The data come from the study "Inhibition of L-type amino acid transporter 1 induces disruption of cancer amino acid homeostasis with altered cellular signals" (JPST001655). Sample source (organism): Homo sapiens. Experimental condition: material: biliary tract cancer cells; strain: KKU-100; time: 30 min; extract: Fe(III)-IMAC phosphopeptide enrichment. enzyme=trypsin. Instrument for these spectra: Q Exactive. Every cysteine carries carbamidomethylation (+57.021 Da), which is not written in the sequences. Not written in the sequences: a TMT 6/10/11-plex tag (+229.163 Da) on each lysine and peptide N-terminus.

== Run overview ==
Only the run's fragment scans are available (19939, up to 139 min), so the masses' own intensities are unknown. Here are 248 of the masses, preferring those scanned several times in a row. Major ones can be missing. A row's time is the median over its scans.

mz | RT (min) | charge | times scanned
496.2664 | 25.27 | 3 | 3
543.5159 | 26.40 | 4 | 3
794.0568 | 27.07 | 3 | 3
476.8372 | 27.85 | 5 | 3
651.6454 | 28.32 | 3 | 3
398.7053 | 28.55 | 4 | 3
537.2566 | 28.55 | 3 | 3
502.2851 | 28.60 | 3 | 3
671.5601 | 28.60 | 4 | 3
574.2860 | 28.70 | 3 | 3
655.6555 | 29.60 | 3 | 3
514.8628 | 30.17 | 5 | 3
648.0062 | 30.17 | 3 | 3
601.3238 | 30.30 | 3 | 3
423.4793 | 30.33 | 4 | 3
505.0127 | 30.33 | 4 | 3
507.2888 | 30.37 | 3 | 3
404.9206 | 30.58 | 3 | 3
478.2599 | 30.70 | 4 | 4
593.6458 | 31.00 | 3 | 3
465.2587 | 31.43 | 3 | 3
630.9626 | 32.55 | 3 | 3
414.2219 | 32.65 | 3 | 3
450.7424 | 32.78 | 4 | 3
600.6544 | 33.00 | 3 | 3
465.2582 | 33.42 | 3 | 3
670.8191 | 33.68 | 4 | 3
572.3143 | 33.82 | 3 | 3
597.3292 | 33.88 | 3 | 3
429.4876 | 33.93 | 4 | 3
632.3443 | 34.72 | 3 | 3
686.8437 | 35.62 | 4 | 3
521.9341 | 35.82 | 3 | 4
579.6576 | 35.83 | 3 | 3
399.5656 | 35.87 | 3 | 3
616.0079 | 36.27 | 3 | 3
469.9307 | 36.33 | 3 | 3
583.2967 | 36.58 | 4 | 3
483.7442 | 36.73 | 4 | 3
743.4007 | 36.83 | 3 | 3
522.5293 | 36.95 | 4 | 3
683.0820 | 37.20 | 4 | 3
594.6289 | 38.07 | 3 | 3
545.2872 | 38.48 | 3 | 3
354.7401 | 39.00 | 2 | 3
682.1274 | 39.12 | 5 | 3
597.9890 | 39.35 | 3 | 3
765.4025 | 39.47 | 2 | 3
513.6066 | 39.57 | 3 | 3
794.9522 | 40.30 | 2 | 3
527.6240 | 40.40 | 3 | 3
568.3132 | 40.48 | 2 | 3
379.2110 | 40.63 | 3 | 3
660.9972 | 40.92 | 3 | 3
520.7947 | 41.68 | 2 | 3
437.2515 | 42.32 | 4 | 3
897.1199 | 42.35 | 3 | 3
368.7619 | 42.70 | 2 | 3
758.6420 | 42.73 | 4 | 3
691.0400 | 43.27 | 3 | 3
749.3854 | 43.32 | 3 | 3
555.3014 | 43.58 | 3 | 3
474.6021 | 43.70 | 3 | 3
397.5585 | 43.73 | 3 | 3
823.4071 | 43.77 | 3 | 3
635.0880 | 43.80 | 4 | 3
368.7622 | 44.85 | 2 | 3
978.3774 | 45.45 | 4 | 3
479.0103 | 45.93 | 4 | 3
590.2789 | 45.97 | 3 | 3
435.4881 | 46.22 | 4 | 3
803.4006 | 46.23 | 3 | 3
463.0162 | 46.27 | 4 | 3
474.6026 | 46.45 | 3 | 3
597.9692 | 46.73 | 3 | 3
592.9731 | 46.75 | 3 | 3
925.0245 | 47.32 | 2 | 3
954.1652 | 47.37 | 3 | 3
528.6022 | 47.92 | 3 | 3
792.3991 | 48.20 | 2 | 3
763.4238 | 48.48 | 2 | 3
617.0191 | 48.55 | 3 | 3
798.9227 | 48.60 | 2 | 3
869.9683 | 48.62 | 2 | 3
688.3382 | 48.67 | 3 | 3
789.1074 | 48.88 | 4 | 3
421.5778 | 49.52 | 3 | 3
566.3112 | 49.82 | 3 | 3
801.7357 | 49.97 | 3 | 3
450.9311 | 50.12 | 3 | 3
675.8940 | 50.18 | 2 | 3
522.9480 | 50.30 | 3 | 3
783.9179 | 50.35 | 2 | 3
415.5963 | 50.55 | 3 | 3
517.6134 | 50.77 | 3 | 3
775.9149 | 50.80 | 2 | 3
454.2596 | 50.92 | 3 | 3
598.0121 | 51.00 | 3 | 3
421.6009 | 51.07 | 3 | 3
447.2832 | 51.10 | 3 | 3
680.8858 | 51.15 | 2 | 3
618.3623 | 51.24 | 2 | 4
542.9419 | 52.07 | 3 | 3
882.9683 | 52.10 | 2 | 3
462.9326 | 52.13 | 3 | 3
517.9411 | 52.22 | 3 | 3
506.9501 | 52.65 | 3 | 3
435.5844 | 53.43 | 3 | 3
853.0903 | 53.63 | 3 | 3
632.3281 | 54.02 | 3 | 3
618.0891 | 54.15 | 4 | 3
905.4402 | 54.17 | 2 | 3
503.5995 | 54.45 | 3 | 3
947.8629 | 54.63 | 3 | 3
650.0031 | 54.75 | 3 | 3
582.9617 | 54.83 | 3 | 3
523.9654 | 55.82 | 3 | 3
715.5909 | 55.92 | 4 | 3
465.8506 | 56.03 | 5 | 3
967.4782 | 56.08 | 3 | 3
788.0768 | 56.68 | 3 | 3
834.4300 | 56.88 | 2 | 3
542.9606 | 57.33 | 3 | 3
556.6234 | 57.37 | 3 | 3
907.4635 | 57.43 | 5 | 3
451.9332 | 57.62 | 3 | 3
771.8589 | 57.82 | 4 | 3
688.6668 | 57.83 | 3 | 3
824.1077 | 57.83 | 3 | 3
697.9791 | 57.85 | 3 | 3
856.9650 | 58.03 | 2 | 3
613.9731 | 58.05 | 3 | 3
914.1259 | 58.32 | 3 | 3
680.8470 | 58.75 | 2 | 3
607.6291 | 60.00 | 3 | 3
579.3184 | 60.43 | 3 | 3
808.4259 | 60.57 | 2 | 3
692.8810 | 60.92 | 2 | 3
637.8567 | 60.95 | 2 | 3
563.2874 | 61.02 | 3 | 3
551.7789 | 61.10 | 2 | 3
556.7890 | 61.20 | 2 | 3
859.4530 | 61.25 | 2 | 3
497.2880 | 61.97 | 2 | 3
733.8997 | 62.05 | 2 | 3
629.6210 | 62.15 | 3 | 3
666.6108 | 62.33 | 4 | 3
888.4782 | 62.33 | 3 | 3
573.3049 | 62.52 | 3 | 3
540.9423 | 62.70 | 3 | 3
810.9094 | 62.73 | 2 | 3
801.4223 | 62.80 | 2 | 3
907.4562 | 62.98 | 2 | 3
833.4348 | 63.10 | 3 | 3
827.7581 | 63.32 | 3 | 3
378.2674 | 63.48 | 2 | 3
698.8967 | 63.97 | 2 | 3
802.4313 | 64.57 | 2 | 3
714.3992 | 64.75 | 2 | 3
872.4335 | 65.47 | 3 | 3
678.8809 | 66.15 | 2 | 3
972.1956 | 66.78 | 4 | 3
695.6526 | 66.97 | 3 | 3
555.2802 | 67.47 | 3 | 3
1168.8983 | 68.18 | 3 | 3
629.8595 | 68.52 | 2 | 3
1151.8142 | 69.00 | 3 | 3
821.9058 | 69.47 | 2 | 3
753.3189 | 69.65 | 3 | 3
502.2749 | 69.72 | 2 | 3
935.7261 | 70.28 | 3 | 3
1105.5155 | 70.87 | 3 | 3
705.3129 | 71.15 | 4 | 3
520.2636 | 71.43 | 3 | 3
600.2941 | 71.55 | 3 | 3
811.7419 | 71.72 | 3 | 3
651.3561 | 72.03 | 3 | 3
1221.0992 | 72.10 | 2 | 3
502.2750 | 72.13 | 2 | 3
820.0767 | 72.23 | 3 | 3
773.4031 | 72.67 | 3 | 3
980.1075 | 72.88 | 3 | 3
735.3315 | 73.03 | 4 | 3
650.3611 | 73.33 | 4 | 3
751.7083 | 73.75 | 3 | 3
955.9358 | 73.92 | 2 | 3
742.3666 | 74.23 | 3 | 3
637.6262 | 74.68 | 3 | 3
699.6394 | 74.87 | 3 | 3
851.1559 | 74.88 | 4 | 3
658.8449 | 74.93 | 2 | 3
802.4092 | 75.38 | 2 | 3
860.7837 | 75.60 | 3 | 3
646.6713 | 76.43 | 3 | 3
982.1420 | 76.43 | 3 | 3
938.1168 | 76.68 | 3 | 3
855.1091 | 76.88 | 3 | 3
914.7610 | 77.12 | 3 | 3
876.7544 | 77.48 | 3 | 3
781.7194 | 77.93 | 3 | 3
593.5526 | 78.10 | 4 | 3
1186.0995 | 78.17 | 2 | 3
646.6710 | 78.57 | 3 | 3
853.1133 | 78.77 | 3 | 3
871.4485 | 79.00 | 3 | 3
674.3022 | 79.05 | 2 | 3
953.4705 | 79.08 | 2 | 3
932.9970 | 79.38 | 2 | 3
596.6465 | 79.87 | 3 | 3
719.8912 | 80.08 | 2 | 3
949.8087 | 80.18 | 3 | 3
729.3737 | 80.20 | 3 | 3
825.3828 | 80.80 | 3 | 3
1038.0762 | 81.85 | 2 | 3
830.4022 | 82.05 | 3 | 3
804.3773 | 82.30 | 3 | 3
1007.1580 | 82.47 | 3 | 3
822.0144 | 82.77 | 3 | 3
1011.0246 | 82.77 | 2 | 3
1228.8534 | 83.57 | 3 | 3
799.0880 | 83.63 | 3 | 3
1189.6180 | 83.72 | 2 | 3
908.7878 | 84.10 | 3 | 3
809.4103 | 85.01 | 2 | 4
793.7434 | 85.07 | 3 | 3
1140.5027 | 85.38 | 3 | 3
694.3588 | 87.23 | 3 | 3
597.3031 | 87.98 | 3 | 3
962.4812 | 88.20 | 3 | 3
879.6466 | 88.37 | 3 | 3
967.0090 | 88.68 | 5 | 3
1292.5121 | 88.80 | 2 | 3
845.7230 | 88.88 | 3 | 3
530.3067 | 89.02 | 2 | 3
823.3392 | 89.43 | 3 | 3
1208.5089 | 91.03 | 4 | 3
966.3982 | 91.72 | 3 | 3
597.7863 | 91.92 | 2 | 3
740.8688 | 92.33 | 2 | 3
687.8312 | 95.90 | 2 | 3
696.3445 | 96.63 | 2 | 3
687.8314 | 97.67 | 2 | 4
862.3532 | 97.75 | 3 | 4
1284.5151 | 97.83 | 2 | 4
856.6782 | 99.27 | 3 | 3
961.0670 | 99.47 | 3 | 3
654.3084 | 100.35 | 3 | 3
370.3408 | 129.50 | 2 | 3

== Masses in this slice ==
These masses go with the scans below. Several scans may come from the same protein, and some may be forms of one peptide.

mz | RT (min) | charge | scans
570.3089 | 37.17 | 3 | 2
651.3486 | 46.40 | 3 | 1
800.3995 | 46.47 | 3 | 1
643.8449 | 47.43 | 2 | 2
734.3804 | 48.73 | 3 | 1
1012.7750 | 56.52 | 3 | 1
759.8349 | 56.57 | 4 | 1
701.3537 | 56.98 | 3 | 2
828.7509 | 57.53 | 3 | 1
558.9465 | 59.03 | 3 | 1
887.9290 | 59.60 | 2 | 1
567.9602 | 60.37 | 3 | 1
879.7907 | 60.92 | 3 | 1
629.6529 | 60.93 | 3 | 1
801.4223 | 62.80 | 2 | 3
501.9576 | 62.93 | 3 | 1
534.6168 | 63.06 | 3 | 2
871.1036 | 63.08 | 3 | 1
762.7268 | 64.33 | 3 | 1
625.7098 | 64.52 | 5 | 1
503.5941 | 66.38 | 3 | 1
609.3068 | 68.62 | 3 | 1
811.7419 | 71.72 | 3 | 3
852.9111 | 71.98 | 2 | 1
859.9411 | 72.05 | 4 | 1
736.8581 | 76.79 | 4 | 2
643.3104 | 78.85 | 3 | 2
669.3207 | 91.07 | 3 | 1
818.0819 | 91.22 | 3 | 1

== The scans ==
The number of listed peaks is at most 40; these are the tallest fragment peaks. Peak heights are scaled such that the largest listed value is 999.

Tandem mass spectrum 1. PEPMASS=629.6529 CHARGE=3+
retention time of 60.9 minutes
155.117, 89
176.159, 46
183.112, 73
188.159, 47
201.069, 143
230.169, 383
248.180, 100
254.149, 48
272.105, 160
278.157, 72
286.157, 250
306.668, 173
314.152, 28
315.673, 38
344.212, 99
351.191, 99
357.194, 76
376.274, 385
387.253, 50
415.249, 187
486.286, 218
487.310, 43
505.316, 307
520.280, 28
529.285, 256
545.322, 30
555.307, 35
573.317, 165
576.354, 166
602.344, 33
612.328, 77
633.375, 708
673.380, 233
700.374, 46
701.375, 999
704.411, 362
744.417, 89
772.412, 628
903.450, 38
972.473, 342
Marked peaks:
376.274 y(1) +K
505.316 y(2) +E
576.354 y(3) +A
633.375 y(4) +G
704.411 y(5) +A
344.212 b(1) +N
415.249 b(2) +A
486.286 b(3) +A
573.317 b(4) +S
701.375 b(6) +GA
772.412 b(7) +A
903.450 b(8) +M
487.310 y(2)-H2O
555.307 b(4)-H2O
612.328 b(5)-H2O
972.473 b(9)-H3PO4
387.253 a(2)
545.322 a(4)
673.380 a(6)
744.417 a(7)
230.169 tag ion
Peptide matches:
  NAASGAAMS[+79.9663]LAGAEK	secure

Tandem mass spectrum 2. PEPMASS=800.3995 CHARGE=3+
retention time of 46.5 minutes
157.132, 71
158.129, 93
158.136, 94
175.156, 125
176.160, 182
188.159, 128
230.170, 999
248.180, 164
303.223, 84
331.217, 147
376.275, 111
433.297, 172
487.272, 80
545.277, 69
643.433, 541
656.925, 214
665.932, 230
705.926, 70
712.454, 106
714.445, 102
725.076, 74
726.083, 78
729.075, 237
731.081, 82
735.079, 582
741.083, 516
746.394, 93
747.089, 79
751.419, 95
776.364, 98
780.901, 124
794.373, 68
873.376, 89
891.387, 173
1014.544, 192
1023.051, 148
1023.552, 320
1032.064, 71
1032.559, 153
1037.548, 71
Marked peaks:
376.275 y(1) +K
433.297 y(2) +G
643.433 y(4) +PL
331.217 b(1) +T
712.454 y(5)-H3PO4
656.925 y(8)-H3PO4 2+
714.445 y(9)-H3PO4 2+
487.272 b(3)-H3PO4
776.364 b(6)-H3PO4
891.387 b(7)-H3PO4
746.394 b(10)-H3PO4 2+
303.223 a(1)
230.170 tag ion
Peptide matches:
  TSS[+79.9663]SSDDSKRS[+79.9663]PLGK	outside chance
  TS[+79.9663]SSSDDSKRS[+79.9663]PLGK	outside chance
  TSSSS[+79.9663]DDSKRS[+79.9663]PLGK	outside chance
  TSSS[+79.9663]SDDSKRS[+79.9663]PLGK	outside chance
The site of the modification is ambiguous.

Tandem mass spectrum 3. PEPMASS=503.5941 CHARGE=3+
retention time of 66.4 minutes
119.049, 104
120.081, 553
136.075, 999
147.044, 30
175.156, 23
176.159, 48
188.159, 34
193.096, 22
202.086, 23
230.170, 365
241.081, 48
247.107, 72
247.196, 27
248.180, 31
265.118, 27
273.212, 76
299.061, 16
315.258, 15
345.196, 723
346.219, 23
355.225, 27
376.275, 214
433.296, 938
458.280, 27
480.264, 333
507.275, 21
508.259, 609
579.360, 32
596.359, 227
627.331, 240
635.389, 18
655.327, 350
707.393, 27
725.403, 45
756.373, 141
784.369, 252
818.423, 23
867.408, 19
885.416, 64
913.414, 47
Marked peaks:
376.275 y(1) +K
433.296 y(2) +G
596.359 y(3) +Y
725.403 y(4) +E
345.196 b(1) +D
508.259 b(2) +Y
655.327 b(3) +F
784.369 b(4) +E
913.414 b(5) +E
707.393 y(4)-H2O
480.264 a(2)
627.331 a(3)
756.373 a(4)
885.416 a(5)
120.081 immonium F
136.075 immonium Y
230.170 tag ion
Peptide matches:
  DYFEEYGK	secure

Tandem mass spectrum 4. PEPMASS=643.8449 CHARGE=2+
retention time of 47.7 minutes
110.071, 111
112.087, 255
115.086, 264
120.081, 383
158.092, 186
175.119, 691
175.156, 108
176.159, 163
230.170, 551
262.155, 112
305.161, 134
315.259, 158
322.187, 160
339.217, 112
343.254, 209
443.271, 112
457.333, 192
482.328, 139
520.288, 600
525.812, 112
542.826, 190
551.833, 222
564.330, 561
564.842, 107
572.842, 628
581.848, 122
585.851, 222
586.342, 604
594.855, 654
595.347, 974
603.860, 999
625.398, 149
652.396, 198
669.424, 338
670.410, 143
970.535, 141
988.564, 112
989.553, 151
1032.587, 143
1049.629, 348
Marked peaks:
175.119 y(1) +R
322.187 y(2) +F
520.288 y(4) +PT
343.254 b(1) +I
158.092 y(1)-NH3
305.161 y(2)-NH3
482.328 b(2)-NH3
669.424 b(4)-H3PO4
315.259 a(1)
594.855 prec-H3PO4 2+
112.087 immonium R-NH3
120.081 immonium F
230.170 tag ion
Peptide matches:
  IRTS[+79.9663]PTFR	probable
  IRT[+79.9663]SPTFR	outside chance
The site of the modification is ambiguous.

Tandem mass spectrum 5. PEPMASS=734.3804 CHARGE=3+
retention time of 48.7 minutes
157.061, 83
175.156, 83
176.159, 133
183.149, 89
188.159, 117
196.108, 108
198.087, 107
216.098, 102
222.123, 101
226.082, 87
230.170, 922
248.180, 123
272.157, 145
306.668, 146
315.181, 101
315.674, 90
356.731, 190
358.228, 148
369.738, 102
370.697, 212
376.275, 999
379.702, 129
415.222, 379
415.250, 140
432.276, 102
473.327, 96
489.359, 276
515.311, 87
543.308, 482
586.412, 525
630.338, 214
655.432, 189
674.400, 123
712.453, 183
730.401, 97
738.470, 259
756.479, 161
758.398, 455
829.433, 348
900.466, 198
Marked peaks:
376.275 y(1) +K
489.359 y(2) +I
586.412 y(3) +P
358.228 b(1) +Q
415.250 b(2) +G
543.308 b(3) +Q
630.338 b(4) +S
758.398 b(5) +Q
829.433 b(6) +A
900.466 b(7) +A
655.432 y(4)-H3PO4
756.479 y(5)-H3PO4
515.311 a(3)
730.401 a(5)
198.087 internal QS-H2O
216.098 internal QS
230.170 tag ion
Peptide matches:
  QGQSQAASSSSVTS[+79.9663]PIK	probable

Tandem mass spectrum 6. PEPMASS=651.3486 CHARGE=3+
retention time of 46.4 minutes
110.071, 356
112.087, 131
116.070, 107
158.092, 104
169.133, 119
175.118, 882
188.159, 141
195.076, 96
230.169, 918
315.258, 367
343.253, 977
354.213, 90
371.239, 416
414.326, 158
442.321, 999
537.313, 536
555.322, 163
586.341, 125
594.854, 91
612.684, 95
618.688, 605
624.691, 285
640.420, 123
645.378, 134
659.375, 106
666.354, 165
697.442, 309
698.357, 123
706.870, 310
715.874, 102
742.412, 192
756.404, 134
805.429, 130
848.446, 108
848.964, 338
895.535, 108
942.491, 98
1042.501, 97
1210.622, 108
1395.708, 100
Marked peaks:
175.118 y(1) +R
371.239 y(3) +PV
343.253 b(1) +L
442.321 b(2) +V
640.420 b(4) +PT
697.442 b(5) +G
895.535 b(7) +PT
594.854 b(9) 2+ +HR
659.375 b(10) 2+ +E
158.092 y(1)-NH3
354.213 y(3)-NH3
537.313 y(5)-H3PO4
666.354 y(6)-H3PO4
706.870 y(13)-H3PO4 2+
756.404 y(14)-H3PO4 2+
586.341 b(9)-NH3 2+
742.412 b(12)-H3PO4 2+
315.258 a(1)
414.326 a(2)
618.688 prec-H3PO4 3+
110.071 immonium H
112.087 immonium R-NH3
230.169 tag ion
Peptide matches:
  LVPTGPTHREPS[+79.9663]PVR	secure

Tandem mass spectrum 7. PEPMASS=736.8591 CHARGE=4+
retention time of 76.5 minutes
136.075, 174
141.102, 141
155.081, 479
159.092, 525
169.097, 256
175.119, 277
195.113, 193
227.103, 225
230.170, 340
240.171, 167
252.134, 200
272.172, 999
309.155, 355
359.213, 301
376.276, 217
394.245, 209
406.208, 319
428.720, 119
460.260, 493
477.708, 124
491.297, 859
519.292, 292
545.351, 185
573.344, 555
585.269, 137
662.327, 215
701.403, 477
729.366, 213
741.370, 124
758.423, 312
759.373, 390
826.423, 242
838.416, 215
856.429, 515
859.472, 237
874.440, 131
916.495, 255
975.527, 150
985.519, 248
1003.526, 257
Marked peaks:
175.119 y(1) +R
272.172 y(2) +P
477.708 y(8) 2+
359.213 b(1) +E
460.260 b(2) +T
573.344 b(3) +I
701.403 b(4) +Q
758.423 b(5) +G
859.472 b(6) +T
916.495 b(7) +G
1003.526 b(8) +S
662.327 y(6)-H3PO4
759.373 y(7)-H3PO4
856.429 y(8)-H3PO4
428.720 y(8)-H3PO4 2+
985.519 b(8)-H2O
545.351 a(3)
975.527 a(8)
141.102 internal PA-CO
155.081 internal GP
169.097 internal PA
195.113 internal PP
227.103 internal PE
252.134 internal PPG
309.155 internal PGPG
406.208 internal PPGPG
519.292 internal PPGPGI
136.075 immonium Y
159.092 immonium W
230.170 tag ion
Peptide matches:
  ETIQGTGSWGPEPPGPGIPPAYSS[+79.9663]PR	favoured
  ETIQGTGSWGPEPPGPGIPPAYS[+79.9663]SPR	outside chance
The site of the modification is ambiguous.

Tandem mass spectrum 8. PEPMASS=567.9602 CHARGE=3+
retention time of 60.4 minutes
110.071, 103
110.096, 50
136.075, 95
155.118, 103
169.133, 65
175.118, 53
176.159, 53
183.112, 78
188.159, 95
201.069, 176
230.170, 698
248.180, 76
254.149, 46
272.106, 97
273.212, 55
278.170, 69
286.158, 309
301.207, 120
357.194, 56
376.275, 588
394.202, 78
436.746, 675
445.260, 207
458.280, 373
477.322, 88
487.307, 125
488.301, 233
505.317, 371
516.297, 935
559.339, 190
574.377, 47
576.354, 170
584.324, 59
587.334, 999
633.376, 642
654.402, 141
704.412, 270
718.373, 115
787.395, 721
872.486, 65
Relative to scan 1, the neutral mass is about 185.08 Da lighter. Recurring here: that scan's y(1), y(2), y(3), y(4) and y(5). Moved by the same mass: scan 1's b(3) to 301.207 (b(1) here), b(6) to 516.297 (b(4) here), b(7) to 587.334 (b(5) here), b(8) to 718.373 (b(6) here).
Marked peaks:
376.275 y(1) +K
505.317 y(2) +E
576.354 y(3) +A
633.376 y(4) +G
704.412 y(5) +A
301.207 b(1) +A
445.260 b(3) +SG
516.297 b(4) +A
587.334 b(5) +A
718.373 b(6) +M
487.307 y(2)-H2O
787.395 b(7)-H3PO4
273.212 a(1)
488.301 a(4)
559.339 a(5)
230.170 tag ion
Peptide matches:
  ASGAAMS[+79.9663]LAGAEK	secure

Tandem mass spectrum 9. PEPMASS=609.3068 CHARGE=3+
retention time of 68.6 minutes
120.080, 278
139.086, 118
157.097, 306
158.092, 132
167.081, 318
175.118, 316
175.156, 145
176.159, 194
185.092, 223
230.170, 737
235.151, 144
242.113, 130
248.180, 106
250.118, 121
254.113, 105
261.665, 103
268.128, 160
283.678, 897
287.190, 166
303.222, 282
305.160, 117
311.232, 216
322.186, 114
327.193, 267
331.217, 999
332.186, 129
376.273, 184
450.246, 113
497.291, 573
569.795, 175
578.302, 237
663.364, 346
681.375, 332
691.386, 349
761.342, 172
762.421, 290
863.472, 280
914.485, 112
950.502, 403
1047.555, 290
Marked peaks:
175.118 y(1) +R
322.186 y(2) +F
450.246 y(3) +Q
578.302 y(4) +Q
691.386 y(5) +L
762.421 y(6) +A
863.472 y(7) +T
950.502 y(8) +S
1047.555 y(9) +P
331.217 b(1) +T
158.092 y(1)-NH3
305.160 y(2)-NH3
497.291 b(3)-H3PO4
681.375 b(5)-H3PO4
761.342 b(5)-H2O
303.222 a(1)
157.097 internal PS-CO
167.081 internal PS-H2O
185.092 internal PS
120.080 immonium F
230.170 tag ion
Peptide matches:
  TPS[+79.9663]PSPSTALQQFR	probable

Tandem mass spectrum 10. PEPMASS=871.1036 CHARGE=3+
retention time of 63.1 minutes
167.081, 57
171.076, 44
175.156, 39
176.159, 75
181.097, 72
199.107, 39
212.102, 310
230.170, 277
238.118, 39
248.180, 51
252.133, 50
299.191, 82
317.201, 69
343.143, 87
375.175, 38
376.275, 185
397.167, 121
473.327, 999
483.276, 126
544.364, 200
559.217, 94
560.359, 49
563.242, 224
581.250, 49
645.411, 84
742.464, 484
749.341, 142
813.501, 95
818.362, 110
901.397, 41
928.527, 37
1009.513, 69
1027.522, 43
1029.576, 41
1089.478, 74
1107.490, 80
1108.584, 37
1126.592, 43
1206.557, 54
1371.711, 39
Marked peaks:
376.275 y(1) +K
473.327 y(2) +P
544.364 y(3) +A
645.411 y(4) +T
742.464 y(5) +P
813.501 y(6) +A
928.527 y(7) +D
1029.576 y(8) +T
397.167 b(1) +S[+79.9663]
581.250 b(3) +PS
749.341 b(5) +PA
483.276 b(3)-H3PO4
563.242 b(3)-H2O
818.362 b(6)-H2O
1027.522 b(9)-H3PO4
1107.490 b(9)-H2O
1126.592 b(10)-H3PO4
1206.557 b(10)-H2O
181.097 internal PT-H2O
199.107 internal PT
212.102 internal PN
230.170 tag ion
Peptide matches:
  S[+79.9663]PSPASTSTVPNM[+15.9949]TDAPTAPK	favoured
  SPS[+79.9663]PASTSTVPNM[+15.9949]TDAPTAPK	outside chance
The site of the modification is ambiguous.

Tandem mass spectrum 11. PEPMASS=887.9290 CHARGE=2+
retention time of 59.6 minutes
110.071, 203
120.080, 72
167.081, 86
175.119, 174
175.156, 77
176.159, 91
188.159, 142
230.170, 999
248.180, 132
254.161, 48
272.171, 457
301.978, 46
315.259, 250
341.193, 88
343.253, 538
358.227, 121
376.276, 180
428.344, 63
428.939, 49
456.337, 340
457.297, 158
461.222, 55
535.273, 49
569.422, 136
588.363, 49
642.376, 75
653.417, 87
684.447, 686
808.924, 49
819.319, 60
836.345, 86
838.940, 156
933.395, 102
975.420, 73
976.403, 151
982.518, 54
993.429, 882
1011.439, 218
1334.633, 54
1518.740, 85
Marked peaks:
175.119 y(1) +R
272.171 y(2) +P
343.253 b(1) +L
456.337 b(2) +L
569.422 b(3) +I
684.447 b(4) +D
254.161 y(2)-H2O
341.193 y(3)-H3PO4
535.273 y(5)-H3PO4
993.429 y(9)-H3PO4
1334.633 y(12)-H3PO4
315.259 a(1)
428.344 a(2)
838.940 prec-H3PO4 2+
110.071 immonium H
230.170 tag ion
Peptide matches:
  LLIDPNCSGHS[+79.9663]PR	secure

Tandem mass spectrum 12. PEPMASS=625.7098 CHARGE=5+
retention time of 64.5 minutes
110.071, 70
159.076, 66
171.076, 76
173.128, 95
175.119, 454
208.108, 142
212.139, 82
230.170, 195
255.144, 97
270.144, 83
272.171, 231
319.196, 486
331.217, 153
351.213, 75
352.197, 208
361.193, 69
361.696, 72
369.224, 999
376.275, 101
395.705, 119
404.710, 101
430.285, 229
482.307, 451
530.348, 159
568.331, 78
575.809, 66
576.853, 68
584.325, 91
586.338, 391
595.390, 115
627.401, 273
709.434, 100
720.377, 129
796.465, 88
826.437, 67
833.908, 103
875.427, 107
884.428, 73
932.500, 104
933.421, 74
Marked peaks:
175.119 y(1) +R
272.171 y(2) +P
369.224 y(3) +P
482.307 y(4) +I
595.390 y(5) +I
709.434 y(6) +N
796.465 y(7) +S
331.217 b(1) +T
430.285 b(2) +V
255.144 y(2)-NH3
351.213 y(3)-H2O
352.197 y(3)-NH3
932.500 y(19)-H3PO4 2+
586.338 b(4)-H3PO4
159.076 internal SA
230.170 tag ion
Peptide matches:
  TVSS[+79.9663]PPTSPRPGSAATVSAS[+79.9663]TSNIIPPR	outside chance
  TVSS[+79.9663]PPTSPRPGSAATVS[+79.9663]ASTSNIIPPR	outside chance
  TVSS[+79.9663]PPTSPRPGSAATVSAST[+79.9663]SNIIPPR	outside chance
  TVSS[+79.9663]PPTS[+79.9663]PRPGSAATVSASTSNIIPPR	outside chance
The site of the modification is ambiguous.

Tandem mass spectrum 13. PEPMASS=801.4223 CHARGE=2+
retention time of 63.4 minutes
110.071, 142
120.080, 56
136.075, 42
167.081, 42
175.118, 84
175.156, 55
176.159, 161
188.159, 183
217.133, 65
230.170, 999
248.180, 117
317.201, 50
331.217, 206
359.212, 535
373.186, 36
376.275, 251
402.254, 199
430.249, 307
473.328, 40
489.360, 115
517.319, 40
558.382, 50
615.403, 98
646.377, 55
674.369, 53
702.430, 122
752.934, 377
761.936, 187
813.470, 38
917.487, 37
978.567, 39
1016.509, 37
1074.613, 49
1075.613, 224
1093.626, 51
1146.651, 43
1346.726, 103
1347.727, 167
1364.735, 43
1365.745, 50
Marked peaks:
376.275 y(1) +K
489.360 y(2) +L
359.212 b(1) +E
430.249 b(2) +A
674.369 b(4) +PF
558.382 y(3)-H3PO4
615.403 y(4)-H3PO4
702.430 y(5)-H3PO4
1074.613 y(8)-H3PO4
331.217 a(1)
402.254 a(2)
646.377 a(4)
373.186 internal PFQ
120.080 immonium F
230.170 tag ion
Peptide matches:
  EAPFQSGS[+79.9663]LK	probable

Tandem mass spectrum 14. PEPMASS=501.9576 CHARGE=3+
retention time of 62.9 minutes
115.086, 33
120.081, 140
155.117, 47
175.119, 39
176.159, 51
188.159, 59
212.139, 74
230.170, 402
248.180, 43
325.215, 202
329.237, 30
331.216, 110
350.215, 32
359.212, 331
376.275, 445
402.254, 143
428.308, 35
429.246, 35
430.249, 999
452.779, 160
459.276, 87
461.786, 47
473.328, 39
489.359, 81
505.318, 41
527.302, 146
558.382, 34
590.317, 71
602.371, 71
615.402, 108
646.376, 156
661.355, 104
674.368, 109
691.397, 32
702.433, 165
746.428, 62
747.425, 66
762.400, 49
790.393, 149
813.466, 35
Against scan 13, this peptide measures about 97.98 Da lighter. The peaks in common include scan 13's b(1), b(2), b(4), y(1) and y(2).
Marked peaks:
376.275 y(1) +K
489.359 y(2) +L
558.382 y(3) +S[-18.0106]
615.402 y(4) +G
702.433 y(5) +S
359.212 b(1) +E
430.249 b(2) +A
527.302 b(3) +P
674.368 b(4) +F
813.466 y(6)-NH3
331.216 a(1)
402.254 a(2)
646.376 a(4)
120.081 immonium F
230.170 tag ion
Peptide matches:
  EAPFQSGS[-18.0106]LK	probable

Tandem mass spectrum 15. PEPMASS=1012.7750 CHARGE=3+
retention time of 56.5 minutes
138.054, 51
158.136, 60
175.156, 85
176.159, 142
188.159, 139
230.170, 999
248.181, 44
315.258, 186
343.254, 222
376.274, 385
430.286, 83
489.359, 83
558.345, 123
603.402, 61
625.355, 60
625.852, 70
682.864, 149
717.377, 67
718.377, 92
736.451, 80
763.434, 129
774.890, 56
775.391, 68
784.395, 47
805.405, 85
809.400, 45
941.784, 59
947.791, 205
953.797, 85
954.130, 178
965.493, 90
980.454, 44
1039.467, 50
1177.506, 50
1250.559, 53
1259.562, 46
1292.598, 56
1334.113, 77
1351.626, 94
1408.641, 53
Marked peaks:
376.274 y(1) +K
489.359 y(2) +I
603.402 y(3) +N
763.434 y(4) +C
965.493 y(6) +SD
343.254 b(1) +L
430.286 b(2) +S
558.345 b(3) +Q
718.377 b(4) +C
805.405 b(5) +S
625.355 b(7) 2+ +SK
682.864 b(8) 2+ +D
1292.598 y(9)-H3PO4
717.377 b(9)-H3PO4 2+
774.890 b(10)-H3PO4 2+
315.258 a(1)
230.170 tag ion
625.852 b(7) 2+ isotope
775.391 b(10)-H3PO4 2+ isotope
Peptide matches:
  LSQCSSKDS[+79.9663]DS[+79.9663]EESDCNIK	probable
  LSQCSSKDS[+79.9663]DSEES[+79.9663]DCNIK	outside chance
The site of the modification is ambiguous.

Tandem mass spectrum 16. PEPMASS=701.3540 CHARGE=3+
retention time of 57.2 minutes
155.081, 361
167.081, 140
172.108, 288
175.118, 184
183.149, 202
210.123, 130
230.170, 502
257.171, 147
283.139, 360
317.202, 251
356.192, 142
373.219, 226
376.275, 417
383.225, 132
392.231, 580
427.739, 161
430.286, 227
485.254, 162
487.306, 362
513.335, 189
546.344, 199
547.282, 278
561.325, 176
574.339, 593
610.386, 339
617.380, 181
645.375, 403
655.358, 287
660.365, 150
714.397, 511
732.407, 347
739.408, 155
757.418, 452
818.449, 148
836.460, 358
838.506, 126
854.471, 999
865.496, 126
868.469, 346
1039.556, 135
Marked peaks:
175.118 y(1) +R
373.219 y(3) +PT
547.282 y(5) +SS
660.365 y(6) +L
757.418 y(7) +P
854.471 y(8) +P
427.739 y(8) 2+
1039.556 y(10) +GQ
317.202 b(1) +S
430.286 b(2) +L
487.306 b(3) +G
574.339 b(4) +S
645.375 b(5) +A
356.192 y(3)-NH3
739.408 y(7)-H2O
836.460 y(8)-H2O
714.397 b(6)-H3PO4
868.469 b(8)-H3PO4
546.344 a(4)
617.380 a(5)
155.081 internal PG
283.139 internal PGQ
230.170 tag ion
Peptide matches:
  SLGSAS[+79.9663]PGPGQPPLSSPTR	secure

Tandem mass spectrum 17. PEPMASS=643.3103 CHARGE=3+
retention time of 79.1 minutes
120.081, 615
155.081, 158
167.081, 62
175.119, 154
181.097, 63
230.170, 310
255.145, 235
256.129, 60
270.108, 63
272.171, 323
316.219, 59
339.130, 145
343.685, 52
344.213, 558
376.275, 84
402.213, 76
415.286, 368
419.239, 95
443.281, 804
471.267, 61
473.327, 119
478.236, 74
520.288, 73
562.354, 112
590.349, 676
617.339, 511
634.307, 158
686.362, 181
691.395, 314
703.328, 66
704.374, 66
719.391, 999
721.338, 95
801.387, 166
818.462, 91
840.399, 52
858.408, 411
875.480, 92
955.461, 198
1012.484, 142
Marked peaks:
175.119 y(1) +R
272.171 y(2) +P
419.239 y(3) +F
520.288 y(4) +T
617.339 y(5) +P
344.213 b(1) +N
443.281 b(2) +V
590.349 b(3) +F
719.391 b(4) +E
818.462 b(5) +V
875.480 b(6) +G
255.145 y(2)-NH3
402.213 y(3)-NH3
686.362 y(6)-H3PO4
343.685 y(6)-H3PO4 2+
801.387 y(7)-H3PO4
858.408 y(8)-H3PO4
955.461 y(9)-H3PO4
478.236 y(9)-H3PO4 2+
1012.484 y(10)-H3PO4
316.219 a(1)
415.286 a(2)
562.354 a(3)
691.395 a(4)
155.081 internal GP
270.108 internal PGD
120.081 immonium F
230.170 tag ion
Peptide matches:
  NVFEVGPGDS[+79.9663]PTFPR	secure

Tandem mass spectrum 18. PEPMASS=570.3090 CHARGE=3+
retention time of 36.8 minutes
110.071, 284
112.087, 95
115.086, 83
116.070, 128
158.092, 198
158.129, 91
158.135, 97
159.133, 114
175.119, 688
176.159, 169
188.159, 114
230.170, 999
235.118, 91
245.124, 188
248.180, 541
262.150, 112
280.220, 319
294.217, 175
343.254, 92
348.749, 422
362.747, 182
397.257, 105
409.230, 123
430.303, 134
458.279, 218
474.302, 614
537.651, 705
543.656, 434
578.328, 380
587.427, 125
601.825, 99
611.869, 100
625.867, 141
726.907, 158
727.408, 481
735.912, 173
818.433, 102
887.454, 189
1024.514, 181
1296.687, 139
Marked peaks:
175.119 y(1) +R
262.150 y(2) +S
474.302 y(4) +LV
818.433 y(7) +QTD
587.427 b(1) +K
294.217 b(1) 2+
362.747 b(2) 2+ +H
158.092 y(1)-NH3
245.124 y(2)-NH3
887.454 y(8)-H3PO4
1024.514 y(9)-H3PO4
397.257 b(3)-H3PO4 2+
625.867 b(7)-H3PO4 2+
537.651 prec-H3PO4 3+
110.071 immonium H
112.087 immonium R-NH3
230.170 tag ion
Peptide matches:
  KHS[+79.9663]QTDLVSR	secure

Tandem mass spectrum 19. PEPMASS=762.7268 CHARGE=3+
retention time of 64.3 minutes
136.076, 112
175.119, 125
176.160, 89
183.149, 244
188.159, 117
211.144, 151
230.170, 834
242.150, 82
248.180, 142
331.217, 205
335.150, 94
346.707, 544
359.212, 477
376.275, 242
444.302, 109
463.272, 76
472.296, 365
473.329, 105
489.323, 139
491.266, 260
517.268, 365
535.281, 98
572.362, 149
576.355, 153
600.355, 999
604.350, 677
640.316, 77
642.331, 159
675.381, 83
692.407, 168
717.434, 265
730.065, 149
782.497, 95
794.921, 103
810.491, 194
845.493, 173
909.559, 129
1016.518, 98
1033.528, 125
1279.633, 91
Marked peaks:
376.275 y(1) +K
692.407 y(3) +CR
346.707 y(3) 2+
1033.528 y(6) +PED
517.268 y(6) 2+
359.212 b(1) +E
472.296 b(2) +L
600.355 b(3) +Q
810.491 b(5) +PI
909.559 b(6) +V
675.381 y(3)-NH3
1279.633 y(8)-H3PO4
640.316 y(8)-H3PO4 2+
794.921 y(11)-H3PO4 2+
331.217 a(1)
444.302 a(2)
572.362 a(3)
782.497 a(5)
730.065 prec-H3PO4 3+
183.149 internal PI-CO
211.144 internal PI
242.150 internal LQ
136.076 immonium Y
230.170 tag ion
Peptide matches:
  ELQPIVYT[+79.9663]PEDCRK	secure

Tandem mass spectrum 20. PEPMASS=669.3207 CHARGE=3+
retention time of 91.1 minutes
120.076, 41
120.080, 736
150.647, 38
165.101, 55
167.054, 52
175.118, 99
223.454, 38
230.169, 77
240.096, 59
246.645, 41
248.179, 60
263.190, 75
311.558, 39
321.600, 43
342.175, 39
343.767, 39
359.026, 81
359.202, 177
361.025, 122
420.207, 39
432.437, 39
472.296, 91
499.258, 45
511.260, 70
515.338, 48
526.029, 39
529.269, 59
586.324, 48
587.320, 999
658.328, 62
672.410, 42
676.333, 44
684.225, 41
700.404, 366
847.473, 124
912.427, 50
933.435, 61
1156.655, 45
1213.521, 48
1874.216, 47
Marked peaks:
175.118 y(1) +R
359.202 y(3) +PS
472.296 b(2) +LE
587.320 b(3) +D
700.404 b(4) +I
847.473 b(5) +F
342.175 y(3)-NH3
529.269 y(5)-H3PO4
676.333 y(6)-H3PO4
933.435 y(8)-H3PO4
672.410 a(4)
120.080 immonium F
230.169 tag ion
Peptide matches:
  LEDIFQQEFST[+79.9663]PSR	favoured
  LEDIFQQEFS[+79.9663]TPSR	outside chance
The site of the modification is ambiguous.

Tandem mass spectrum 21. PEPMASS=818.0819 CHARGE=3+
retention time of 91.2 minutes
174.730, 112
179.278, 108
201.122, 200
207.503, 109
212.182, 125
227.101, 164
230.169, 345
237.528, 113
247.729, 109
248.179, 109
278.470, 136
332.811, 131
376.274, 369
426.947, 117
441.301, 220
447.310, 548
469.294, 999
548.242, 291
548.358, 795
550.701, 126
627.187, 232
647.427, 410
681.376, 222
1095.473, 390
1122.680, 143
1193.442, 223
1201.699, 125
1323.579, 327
Marked peaks: no assignments
Peptide matches: none found

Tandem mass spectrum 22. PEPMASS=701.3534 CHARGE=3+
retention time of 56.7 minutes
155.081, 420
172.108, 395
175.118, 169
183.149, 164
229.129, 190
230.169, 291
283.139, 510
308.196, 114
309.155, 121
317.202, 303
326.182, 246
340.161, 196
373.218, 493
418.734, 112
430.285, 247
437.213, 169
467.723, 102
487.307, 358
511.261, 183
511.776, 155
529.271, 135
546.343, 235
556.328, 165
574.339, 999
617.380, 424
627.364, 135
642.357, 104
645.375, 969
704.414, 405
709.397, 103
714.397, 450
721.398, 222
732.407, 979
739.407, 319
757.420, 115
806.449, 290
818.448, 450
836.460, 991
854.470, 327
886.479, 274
The same precursor as scan 16. A modification may sit on another residue here, which would move the fragments between the two sites. The peaks in common include scan 16's b(1), b(2), b(3), b(4), b(5), y(1) and y(3).
Marked peaks:
175.118 y(1) +R
373.218 y(3) +PT
467.723 y(8) 2+
317.202 b(1) +S
430.285 b(2) +L
487.307 b(3) +G
574.339 b(4) +S
645.375 b(5) +A
732.407 b(6) +S
886.479 b(8) +PG
529.271 y(5)-H3PO4
642.357 y(6)-H3PO4
739.407 y(7)-H3PO4
836.460 y(8)-H3PO4
418.734 y(8)-H3PO4 2+
556.328 b(4)-H2O
627.364 b(5)-H2O
714.397 b(6)-H2O
546.343 a(4)
617.380 a(5)
704.414 a(6)
155.081 internal PG
283.139 internal PGQ
308.196 internal PPL
309.155 internal PGPG
340.161 internal GPGQ
437.213 internal PGPGQ
230.169 tag ion
Peptide matches:
  SLGSASPGPGQPPLSS[+79.9663]PTR	probable
  SLGSASPGPGQPPLS[+79.9663]SPTR	outside chance
The site of the modification is ambiguous.

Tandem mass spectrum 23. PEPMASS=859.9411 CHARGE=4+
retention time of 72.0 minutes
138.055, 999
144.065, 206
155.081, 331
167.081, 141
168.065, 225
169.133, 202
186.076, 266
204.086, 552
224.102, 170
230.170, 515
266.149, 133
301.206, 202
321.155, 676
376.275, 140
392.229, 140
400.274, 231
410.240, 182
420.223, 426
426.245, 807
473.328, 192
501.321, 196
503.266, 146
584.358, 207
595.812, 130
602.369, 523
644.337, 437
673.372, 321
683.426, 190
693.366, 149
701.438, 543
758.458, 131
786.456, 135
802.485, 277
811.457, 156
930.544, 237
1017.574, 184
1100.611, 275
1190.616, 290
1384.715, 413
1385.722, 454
Marked peaks: no assignments
Peptide matches: none found

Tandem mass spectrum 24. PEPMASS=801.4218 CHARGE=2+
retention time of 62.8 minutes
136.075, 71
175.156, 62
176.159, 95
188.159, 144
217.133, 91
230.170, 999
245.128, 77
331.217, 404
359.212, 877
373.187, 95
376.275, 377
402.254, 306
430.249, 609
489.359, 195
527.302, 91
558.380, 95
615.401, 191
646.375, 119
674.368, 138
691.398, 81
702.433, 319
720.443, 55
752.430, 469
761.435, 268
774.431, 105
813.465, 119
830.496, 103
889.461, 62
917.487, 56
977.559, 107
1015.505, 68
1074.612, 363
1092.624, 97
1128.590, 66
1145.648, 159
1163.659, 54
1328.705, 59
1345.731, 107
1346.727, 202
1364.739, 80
The same precursor as scan 13. Recurring here: that scan's b(1), b(2), b(4), y(1) and y(2).
Marked peaks:
376.275 y(1) +K
489.359 y(2) +L
359.212 b(1) +E
430.249 b(2) +A
527.302 b(3) +P
674.368 b(4) +F
889.461 b(6) +QS
558.380 y(3)-H3PO4
615.401 y(4)-H3PO4
702.433 y(5)-H3PO4
830.496 y(6)-H3PO4
977.559 y(7)-H3PO4
1074.612 y(8)-H3PO4
1145.648 y(9)-H3PO4
1015.505 b(8)-H3PO4
1128.590 b(9)-H3PO4
331.217 a(1)
402.254 a(2)
646.375 a(4)
752.430 prec-H3PO4 2+
217.133 internal PF-CO
245.128 internal PF
373.187 internal PFQ
230.170 tag ion
Peptide matches:
  EAPFQSGS[+79.9663]LK	secure

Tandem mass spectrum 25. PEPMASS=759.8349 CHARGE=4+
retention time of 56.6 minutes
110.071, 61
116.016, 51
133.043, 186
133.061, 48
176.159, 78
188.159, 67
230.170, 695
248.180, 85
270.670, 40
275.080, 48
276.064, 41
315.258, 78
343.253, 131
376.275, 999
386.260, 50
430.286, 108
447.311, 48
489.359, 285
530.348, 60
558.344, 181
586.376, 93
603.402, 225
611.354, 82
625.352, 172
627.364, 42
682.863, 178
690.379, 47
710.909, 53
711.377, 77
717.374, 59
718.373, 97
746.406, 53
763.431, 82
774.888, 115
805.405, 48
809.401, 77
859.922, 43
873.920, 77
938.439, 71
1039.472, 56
The same neutral mass as scan 15, in a different charge state and at about the same time. A modification may sit on another residue here, which would move the fragments between the two sites. The peaks in common include that scan's b(4), b(5), b(7) 2+, b(8) 2+, y(1), y(2), y(3) and y(4).
Marked peaks:
376.275 y(1) +K
489.359 y(2) +I
603.402 y(3) +N
763.431 y(4) +C
343.253 b(1) +L
430.286 b(2) +S
558.344 b(3) +Q
718.373 b(4) +C
805.405 b(5) +S
625.352 b(7) 2+ +SK
682.863 b(8) 2+ +D
586.376 y(3)-NH3
746.406 y(4)-NH3
717.374 b(9)-H3PO4 2+
774.888 b(10)-H3PO4 2+
315.258 a(1)
530.348 a(3)
690.379 a(4)
275.080 internal CN
276.064 internal DC
133.043 immonium C(cam)
230.170 tag ion
Peptide matches:
  LSQCSSKDS[+79.9663]DSEES[+79.9663]DCNIK	uncertain
  LSQCSSKDS[+79.9663]DS[+79.9663]EESDCNIK	uncertain
The site of the modification is ambiguous.

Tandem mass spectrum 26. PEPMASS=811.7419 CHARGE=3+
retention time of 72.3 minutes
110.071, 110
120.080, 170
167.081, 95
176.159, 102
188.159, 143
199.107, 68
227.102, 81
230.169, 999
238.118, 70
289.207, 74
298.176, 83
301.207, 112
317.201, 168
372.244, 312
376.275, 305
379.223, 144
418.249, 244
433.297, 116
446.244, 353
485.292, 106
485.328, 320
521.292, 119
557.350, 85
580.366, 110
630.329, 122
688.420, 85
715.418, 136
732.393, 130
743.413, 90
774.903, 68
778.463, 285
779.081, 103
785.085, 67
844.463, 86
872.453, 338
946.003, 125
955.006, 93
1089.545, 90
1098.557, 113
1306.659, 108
Marked peaks:
376.275 y(1) +K
433.297 y(2) +G
580.366 y(3) +F
778.463 y(5) +PT
317.201 b(1) +S
446.244 b(2) +E
630.329 b(4) +PS
743.413 b(5) +L
872.453 b(6) +E
1098.557 b(8) +PE
732.393 y(11)-H3PO4 2+
289.207 a(1)
418.249 a(2)
715.418 a(5)
844.463 a(6)
779.081 prec-H3PO4 3+
199.107 internal PT
227.102 internal EP
298.176 internal PSL
120.080 immonium F
230.169 tag ion
Peptide matches:
  SEPSLEPESFRS[+79.9663]PTFGK	probable
  SEPSLEPES[+79.9663]FRSPTFGK	outside chance
The site of the modification is ambiguous.

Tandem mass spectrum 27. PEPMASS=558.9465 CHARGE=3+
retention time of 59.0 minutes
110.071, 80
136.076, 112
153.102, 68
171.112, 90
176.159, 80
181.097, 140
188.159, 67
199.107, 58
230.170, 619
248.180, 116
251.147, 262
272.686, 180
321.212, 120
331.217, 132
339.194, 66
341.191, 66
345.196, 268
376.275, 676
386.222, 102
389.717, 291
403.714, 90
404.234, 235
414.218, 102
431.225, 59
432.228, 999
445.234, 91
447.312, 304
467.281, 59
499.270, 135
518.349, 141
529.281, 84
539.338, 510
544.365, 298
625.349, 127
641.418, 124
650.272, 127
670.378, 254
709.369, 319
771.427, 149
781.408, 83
Marked peaks:
376.275 y(1) +K
539.338 y(2) +Y
670.378 y(3) +M
771.427 y(4) +T
345.196 b(1) +D
432.228 b(2) +S
529.281 b(3) +P
414.218 b(2)-H2O
709.369 b(5)-H3PO4
404.234 a(2)
171.112 internal PT-CO
181.097 internal PT-H2O
199.107 internal PT
136.076 immonium Y
230.170 tag ion
Peptide matches:
  DSPPT[+79.9663]PTMYK	secure

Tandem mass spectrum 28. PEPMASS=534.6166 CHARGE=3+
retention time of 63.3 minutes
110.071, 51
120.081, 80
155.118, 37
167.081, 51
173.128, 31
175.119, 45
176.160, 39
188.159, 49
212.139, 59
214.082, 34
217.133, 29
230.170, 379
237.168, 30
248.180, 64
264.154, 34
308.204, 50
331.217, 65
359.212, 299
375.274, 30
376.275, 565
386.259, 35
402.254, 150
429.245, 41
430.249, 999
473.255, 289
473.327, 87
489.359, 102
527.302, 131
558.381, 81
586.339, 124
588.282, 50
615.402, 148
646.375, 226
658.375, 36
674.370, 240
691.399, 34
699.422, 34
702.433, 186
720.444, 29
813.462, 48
Same neutral mass as scan 24, in a different charge state. Shared peaks include that scan's b(1), b(2), b(3), b(4), y(1) and y(2).
Marked peaks:
376.275 y(1) +K
489.359 y(2) +L
359.212 b(1) +E
430.249 b(2) +A
527.302 b(3) +P
674.370 b(4) +F
558.381 y(3)-H3PO4
615.402 y(4)-H3PO4
308.204 y(4)-H3PO4 2+
702.433 y(5)-H3PO4
331.217 a(1)
402.254 a(2)
646.375 a(4)
120.081 immonium F
230.170 tag ion
Peptide matches:
  EAPFQSGS[+79.9663]LK	secure

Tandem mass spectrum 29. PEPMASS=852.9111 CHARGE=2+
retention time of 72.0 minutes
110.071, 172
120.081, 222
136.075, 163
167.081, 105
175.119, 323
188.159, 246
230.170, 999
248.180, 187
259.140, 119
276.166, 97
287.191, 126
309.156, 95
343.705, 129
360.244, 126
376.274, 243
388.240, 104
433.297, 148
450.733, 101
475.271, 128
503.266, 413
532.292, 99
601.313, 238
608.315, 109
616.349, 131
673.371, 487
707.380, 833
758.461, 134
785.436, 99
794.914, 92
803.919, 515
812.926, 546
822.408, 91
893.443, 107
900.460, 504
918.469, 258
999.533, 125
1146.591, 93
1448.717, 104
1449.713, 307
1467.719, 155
Marked peaks:
175.119 y(1) +R
276.166 y(2) +T
608.315 y(5) +FAN
707.380 y(6) +V
822.408 y(7) +D
893.443 y(8) +A
287.191 b(1) +G
388.240 b(2) +T
475.271 b(3) +S
532.292 b(4) +G
259.140 y(2)-NH3
601.313 b(5)-H3PO4
785.436 b(7)-H3PO4
900.460 b(8)-H3PO4
999.533 b(9)-H3PO4
1146.591 b(10)-H3PO4
360.244 a(2)
803.919 prec-H3PO4 2+
120.081 immonium F
230.170 tag ion
Peptide matches:
  GTSGS[+79.9663]LADVFANTR	secure

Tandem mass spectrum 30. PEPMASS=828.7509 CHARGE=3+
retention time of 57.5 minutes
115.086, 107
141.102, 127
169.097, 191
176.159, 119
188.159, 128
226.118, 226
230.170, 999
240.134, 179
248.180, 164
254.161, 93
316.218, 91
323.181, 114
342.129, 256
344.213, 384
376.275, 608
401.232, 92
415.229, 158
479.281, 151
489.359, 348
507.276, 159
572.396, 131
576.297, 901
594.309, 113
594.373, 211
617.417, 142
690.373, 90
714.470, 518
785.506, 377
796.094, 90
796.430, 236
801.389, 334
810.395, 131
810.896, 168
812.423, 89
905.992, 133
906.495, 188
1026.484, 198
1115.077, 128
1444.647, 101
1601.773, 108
Marked peaks:
376.275 y(1) +K
489.359 y(2) +L
617.417 y(3) +Q
714.470 y(4) +P
785.506 y(5) +A
905.992 y(15) 2+
344.213 b(1) +N
507.276 b(2) +Y
576.297 b(3)-H3PO4
415.229 b(5)-H3PO4 2+
1601.773 b(13)-H3PO4
801.389 b(13)-H3PO4 2+
316.218 a(1)
479.281 a(2)
796.094 prec-H3PO4 3+
141.102 internal AP-CO
169.097 internal AP
226.118 internal PQ
254.161 internal PR
230.170 tag ion
796.430 prec-H3PO4 3+ isotope
906.495 y(15) 2+ isotope
Peptide matches:
  NYS[+79.9663]PRPESGTVSDAPQLK	probable

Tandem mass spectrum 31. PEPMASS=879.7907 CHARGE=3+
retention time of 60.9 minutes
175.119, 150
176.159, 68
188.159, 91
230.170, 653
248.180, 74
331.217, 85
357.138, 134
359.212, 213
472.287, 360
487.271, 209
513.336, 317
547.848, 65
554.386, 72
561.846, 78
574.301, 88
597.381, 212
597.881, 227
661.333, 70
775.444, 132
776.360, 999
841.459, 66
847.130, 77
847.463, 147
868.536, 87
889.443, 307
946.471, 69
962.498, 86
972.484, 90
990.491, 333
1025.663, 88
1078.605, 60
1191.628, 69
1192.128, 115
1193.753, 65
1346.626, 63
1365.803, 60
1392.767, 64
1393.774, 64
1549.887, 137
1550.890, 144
Marked peaks:
175.119 y(1) +R
472.287 y(4) +PLS
1025.663 y(7) +PVK
513.336 y(7) 2+
359.212 b(1) +E
487.271 b(2) +Q
574.301 b(3) +S
661.333 b(4) +S
776.360 b(5) +D
889.443 b(6) +L
990.491 b(7) +T
1346.626 b(11)
547.848 y(8)-H3PO4 2+
1193.753 y(9)-H3PO4
597.381 y(9)-H3PO4 2+
1365.803 y(11)-H3PO4
1549.887 y(13)-H3PO4
775.444 y(13)-H3PO4 2+
972.484 b(7)-H2O
331.217 a(1)
962.498 a(7)
847.130 prec-H3PO4 3+
357.138 internal PSGD
554.386 internal PVK
230.170 tag ion
597.881 y(9)-H3PO4 2+ isotope
847.463 prec-H3PO4 3+ isotope
1550.890 y(13)-H3PO4 isotope
Peptide matches:
  EQSSDLTPSGDVS[+79.9663]PVKPLSR	secure

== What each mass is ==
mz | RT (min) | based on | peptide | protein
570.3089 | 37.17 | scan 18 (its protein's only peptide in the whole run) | KHS[+79.9663]QTDLVSR | TP53I11 (rests on one peptide)
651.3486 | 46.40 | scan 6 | LVPTGPTHREPS[+79.9663]PVR | ZDHHC5
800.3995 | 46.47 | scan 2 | TSS[+79.9663]SSDDSKRS[+79.9663]PLGK (site uncertain) | ZDHHC5
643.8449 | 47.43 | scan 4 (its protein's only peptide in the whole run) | IRTS[+79.9663]PTFR (site uncertain) | RPL23A (rests on one peptide)
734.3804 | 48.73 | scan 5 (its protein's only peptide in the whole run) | QGQSQAASSSSVTS[+79.9663]PIK | CCNT2 (rests on one peptide)
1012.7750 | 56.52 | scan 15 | LSQCSSKDS[+79.9663]DS[+79.9663]EESDCNIK (site uncertain) | EXO1
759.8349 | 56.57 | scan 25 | LSQCSSKDS[+79.9663]DSEES[+79.9663]DCNIK (site uncertain) | EXO1
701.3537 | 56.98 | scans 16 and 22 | SLGSAS[+79.9663]PGPGQPPLSSPTR | ZDHHC5
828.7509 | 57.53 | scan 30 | NYS[+79.9663]PRPESGTVSDAPQLK | EXO1
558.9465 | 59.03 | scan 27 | DSPPT[+79.9663]PTMYK | ZDHHC5
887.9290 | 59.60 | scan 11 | LLIDPNCSGHS[+79.9663]PR | DGCR8
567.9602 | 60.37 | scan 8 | ASGAAMS[+79.9663]LAGAEK | SLC3A2
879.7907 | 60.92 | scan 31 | EQSSDLTPSGDVS[+79.9663]PVKPLSR | DGCR8
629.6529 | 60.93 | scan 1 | NAASGAAMS[+79.9663]LAGAEK | SLC3A2
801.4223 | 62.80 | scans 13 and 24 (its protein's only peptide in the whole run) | EAPFQSGS[+79.9663]LK | RASSF8 (rests on one peptide)
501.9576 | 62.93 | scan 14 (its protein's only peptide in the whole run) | EAPFQSGS[-18.0106]LK | RASSF8 (rests on one peptide)
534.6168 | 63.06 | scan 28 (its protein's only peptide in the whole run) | EAPFQSGS[+79.9663]LK | RASSF8 (rests on one peptide)
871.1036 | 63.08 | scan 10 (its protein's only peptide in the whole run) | S[+79.9663]PSPASTSTVPNM[+15.9949]TDAPTAPK (site uncertain) | ICE2 (rests on one peptide)
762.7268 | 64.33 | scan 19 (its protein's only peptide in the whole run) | ELQPIVYT[+79.9663]PEDCRK | KIF18A (rests on one peptide)
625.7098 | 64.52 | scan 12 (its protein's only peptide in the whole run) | TVSS[+79.9663]PPTSPRPGSAATVSAS[+79.9663]TSNIIPPR (only a guess) | SRP72, if the peptide is right (rests on one peptide)
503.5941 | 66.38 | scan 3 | DYFEEYGK | HNRNPA2B1
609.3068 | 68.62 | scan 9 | TPS[+79.9663]PSPSTALQQFR | EXO1
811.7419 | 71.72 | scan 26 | SEPSLEPESFRS[+79.9663]PTFGK (site uncertain) | ZDHHC5
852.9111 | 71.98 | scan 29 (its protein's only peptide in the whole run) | GTSGS[+79.9663]LADVFANTR | DIP2B (rests on one peptide)
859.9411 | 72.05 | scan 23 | no label | -
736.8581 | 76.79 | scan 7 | ETIQGTGSWGPEPPGPGIPPAYSS[+79.9663]PR (site uncertain) | SENP3
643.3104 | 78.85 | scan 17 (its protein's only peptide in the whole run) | NVFEVGPGDS[+79.9663]PTFPR | MAP3K11 (rests on one peptide)
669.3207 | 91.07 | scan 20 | LEDIFQQEFST[+79.9663]PSR (site uncertain) | SENP3
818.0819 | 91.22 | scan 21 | no label | -

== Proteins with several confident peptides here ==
- Scans 1 and 8: 2 peptides of Amino acid transporter heavy chain SLC3A2 (SLC3A2, P08195). These scans cover residues 126-140 of its 630 residues.
- Scans 2, 6, 16, 22, 26 and 27: 5 peptides of Palmitoyltransferase ZDHHC5 (ZDHHC5, Q9C0B5). These scans cover residues 344-353, 398-414, 518-532, 583-597 and 679-697 of its 715 residues.
- Scans 7 and 20: 2 peptides of Sentrin-specific protease 3 (SENP3, Q9H4L4). These scans cover residues 3-28 and 343-356 of its 574 residues.
- Scans 9, 15, 25 and 30: 3 peptides of Exonuclease 1 (EXO1, Q9UQ84). These scans cover residues 374-391, 621-634 and 692-710 of its 846 residues.
- Scans 11 and 31: 2 peptides of Microprocessor complex subunit DGCR8 (DGCR8, Q8WYQ5). These scans cover residues 85-97 and 365-384 of its 773 residues.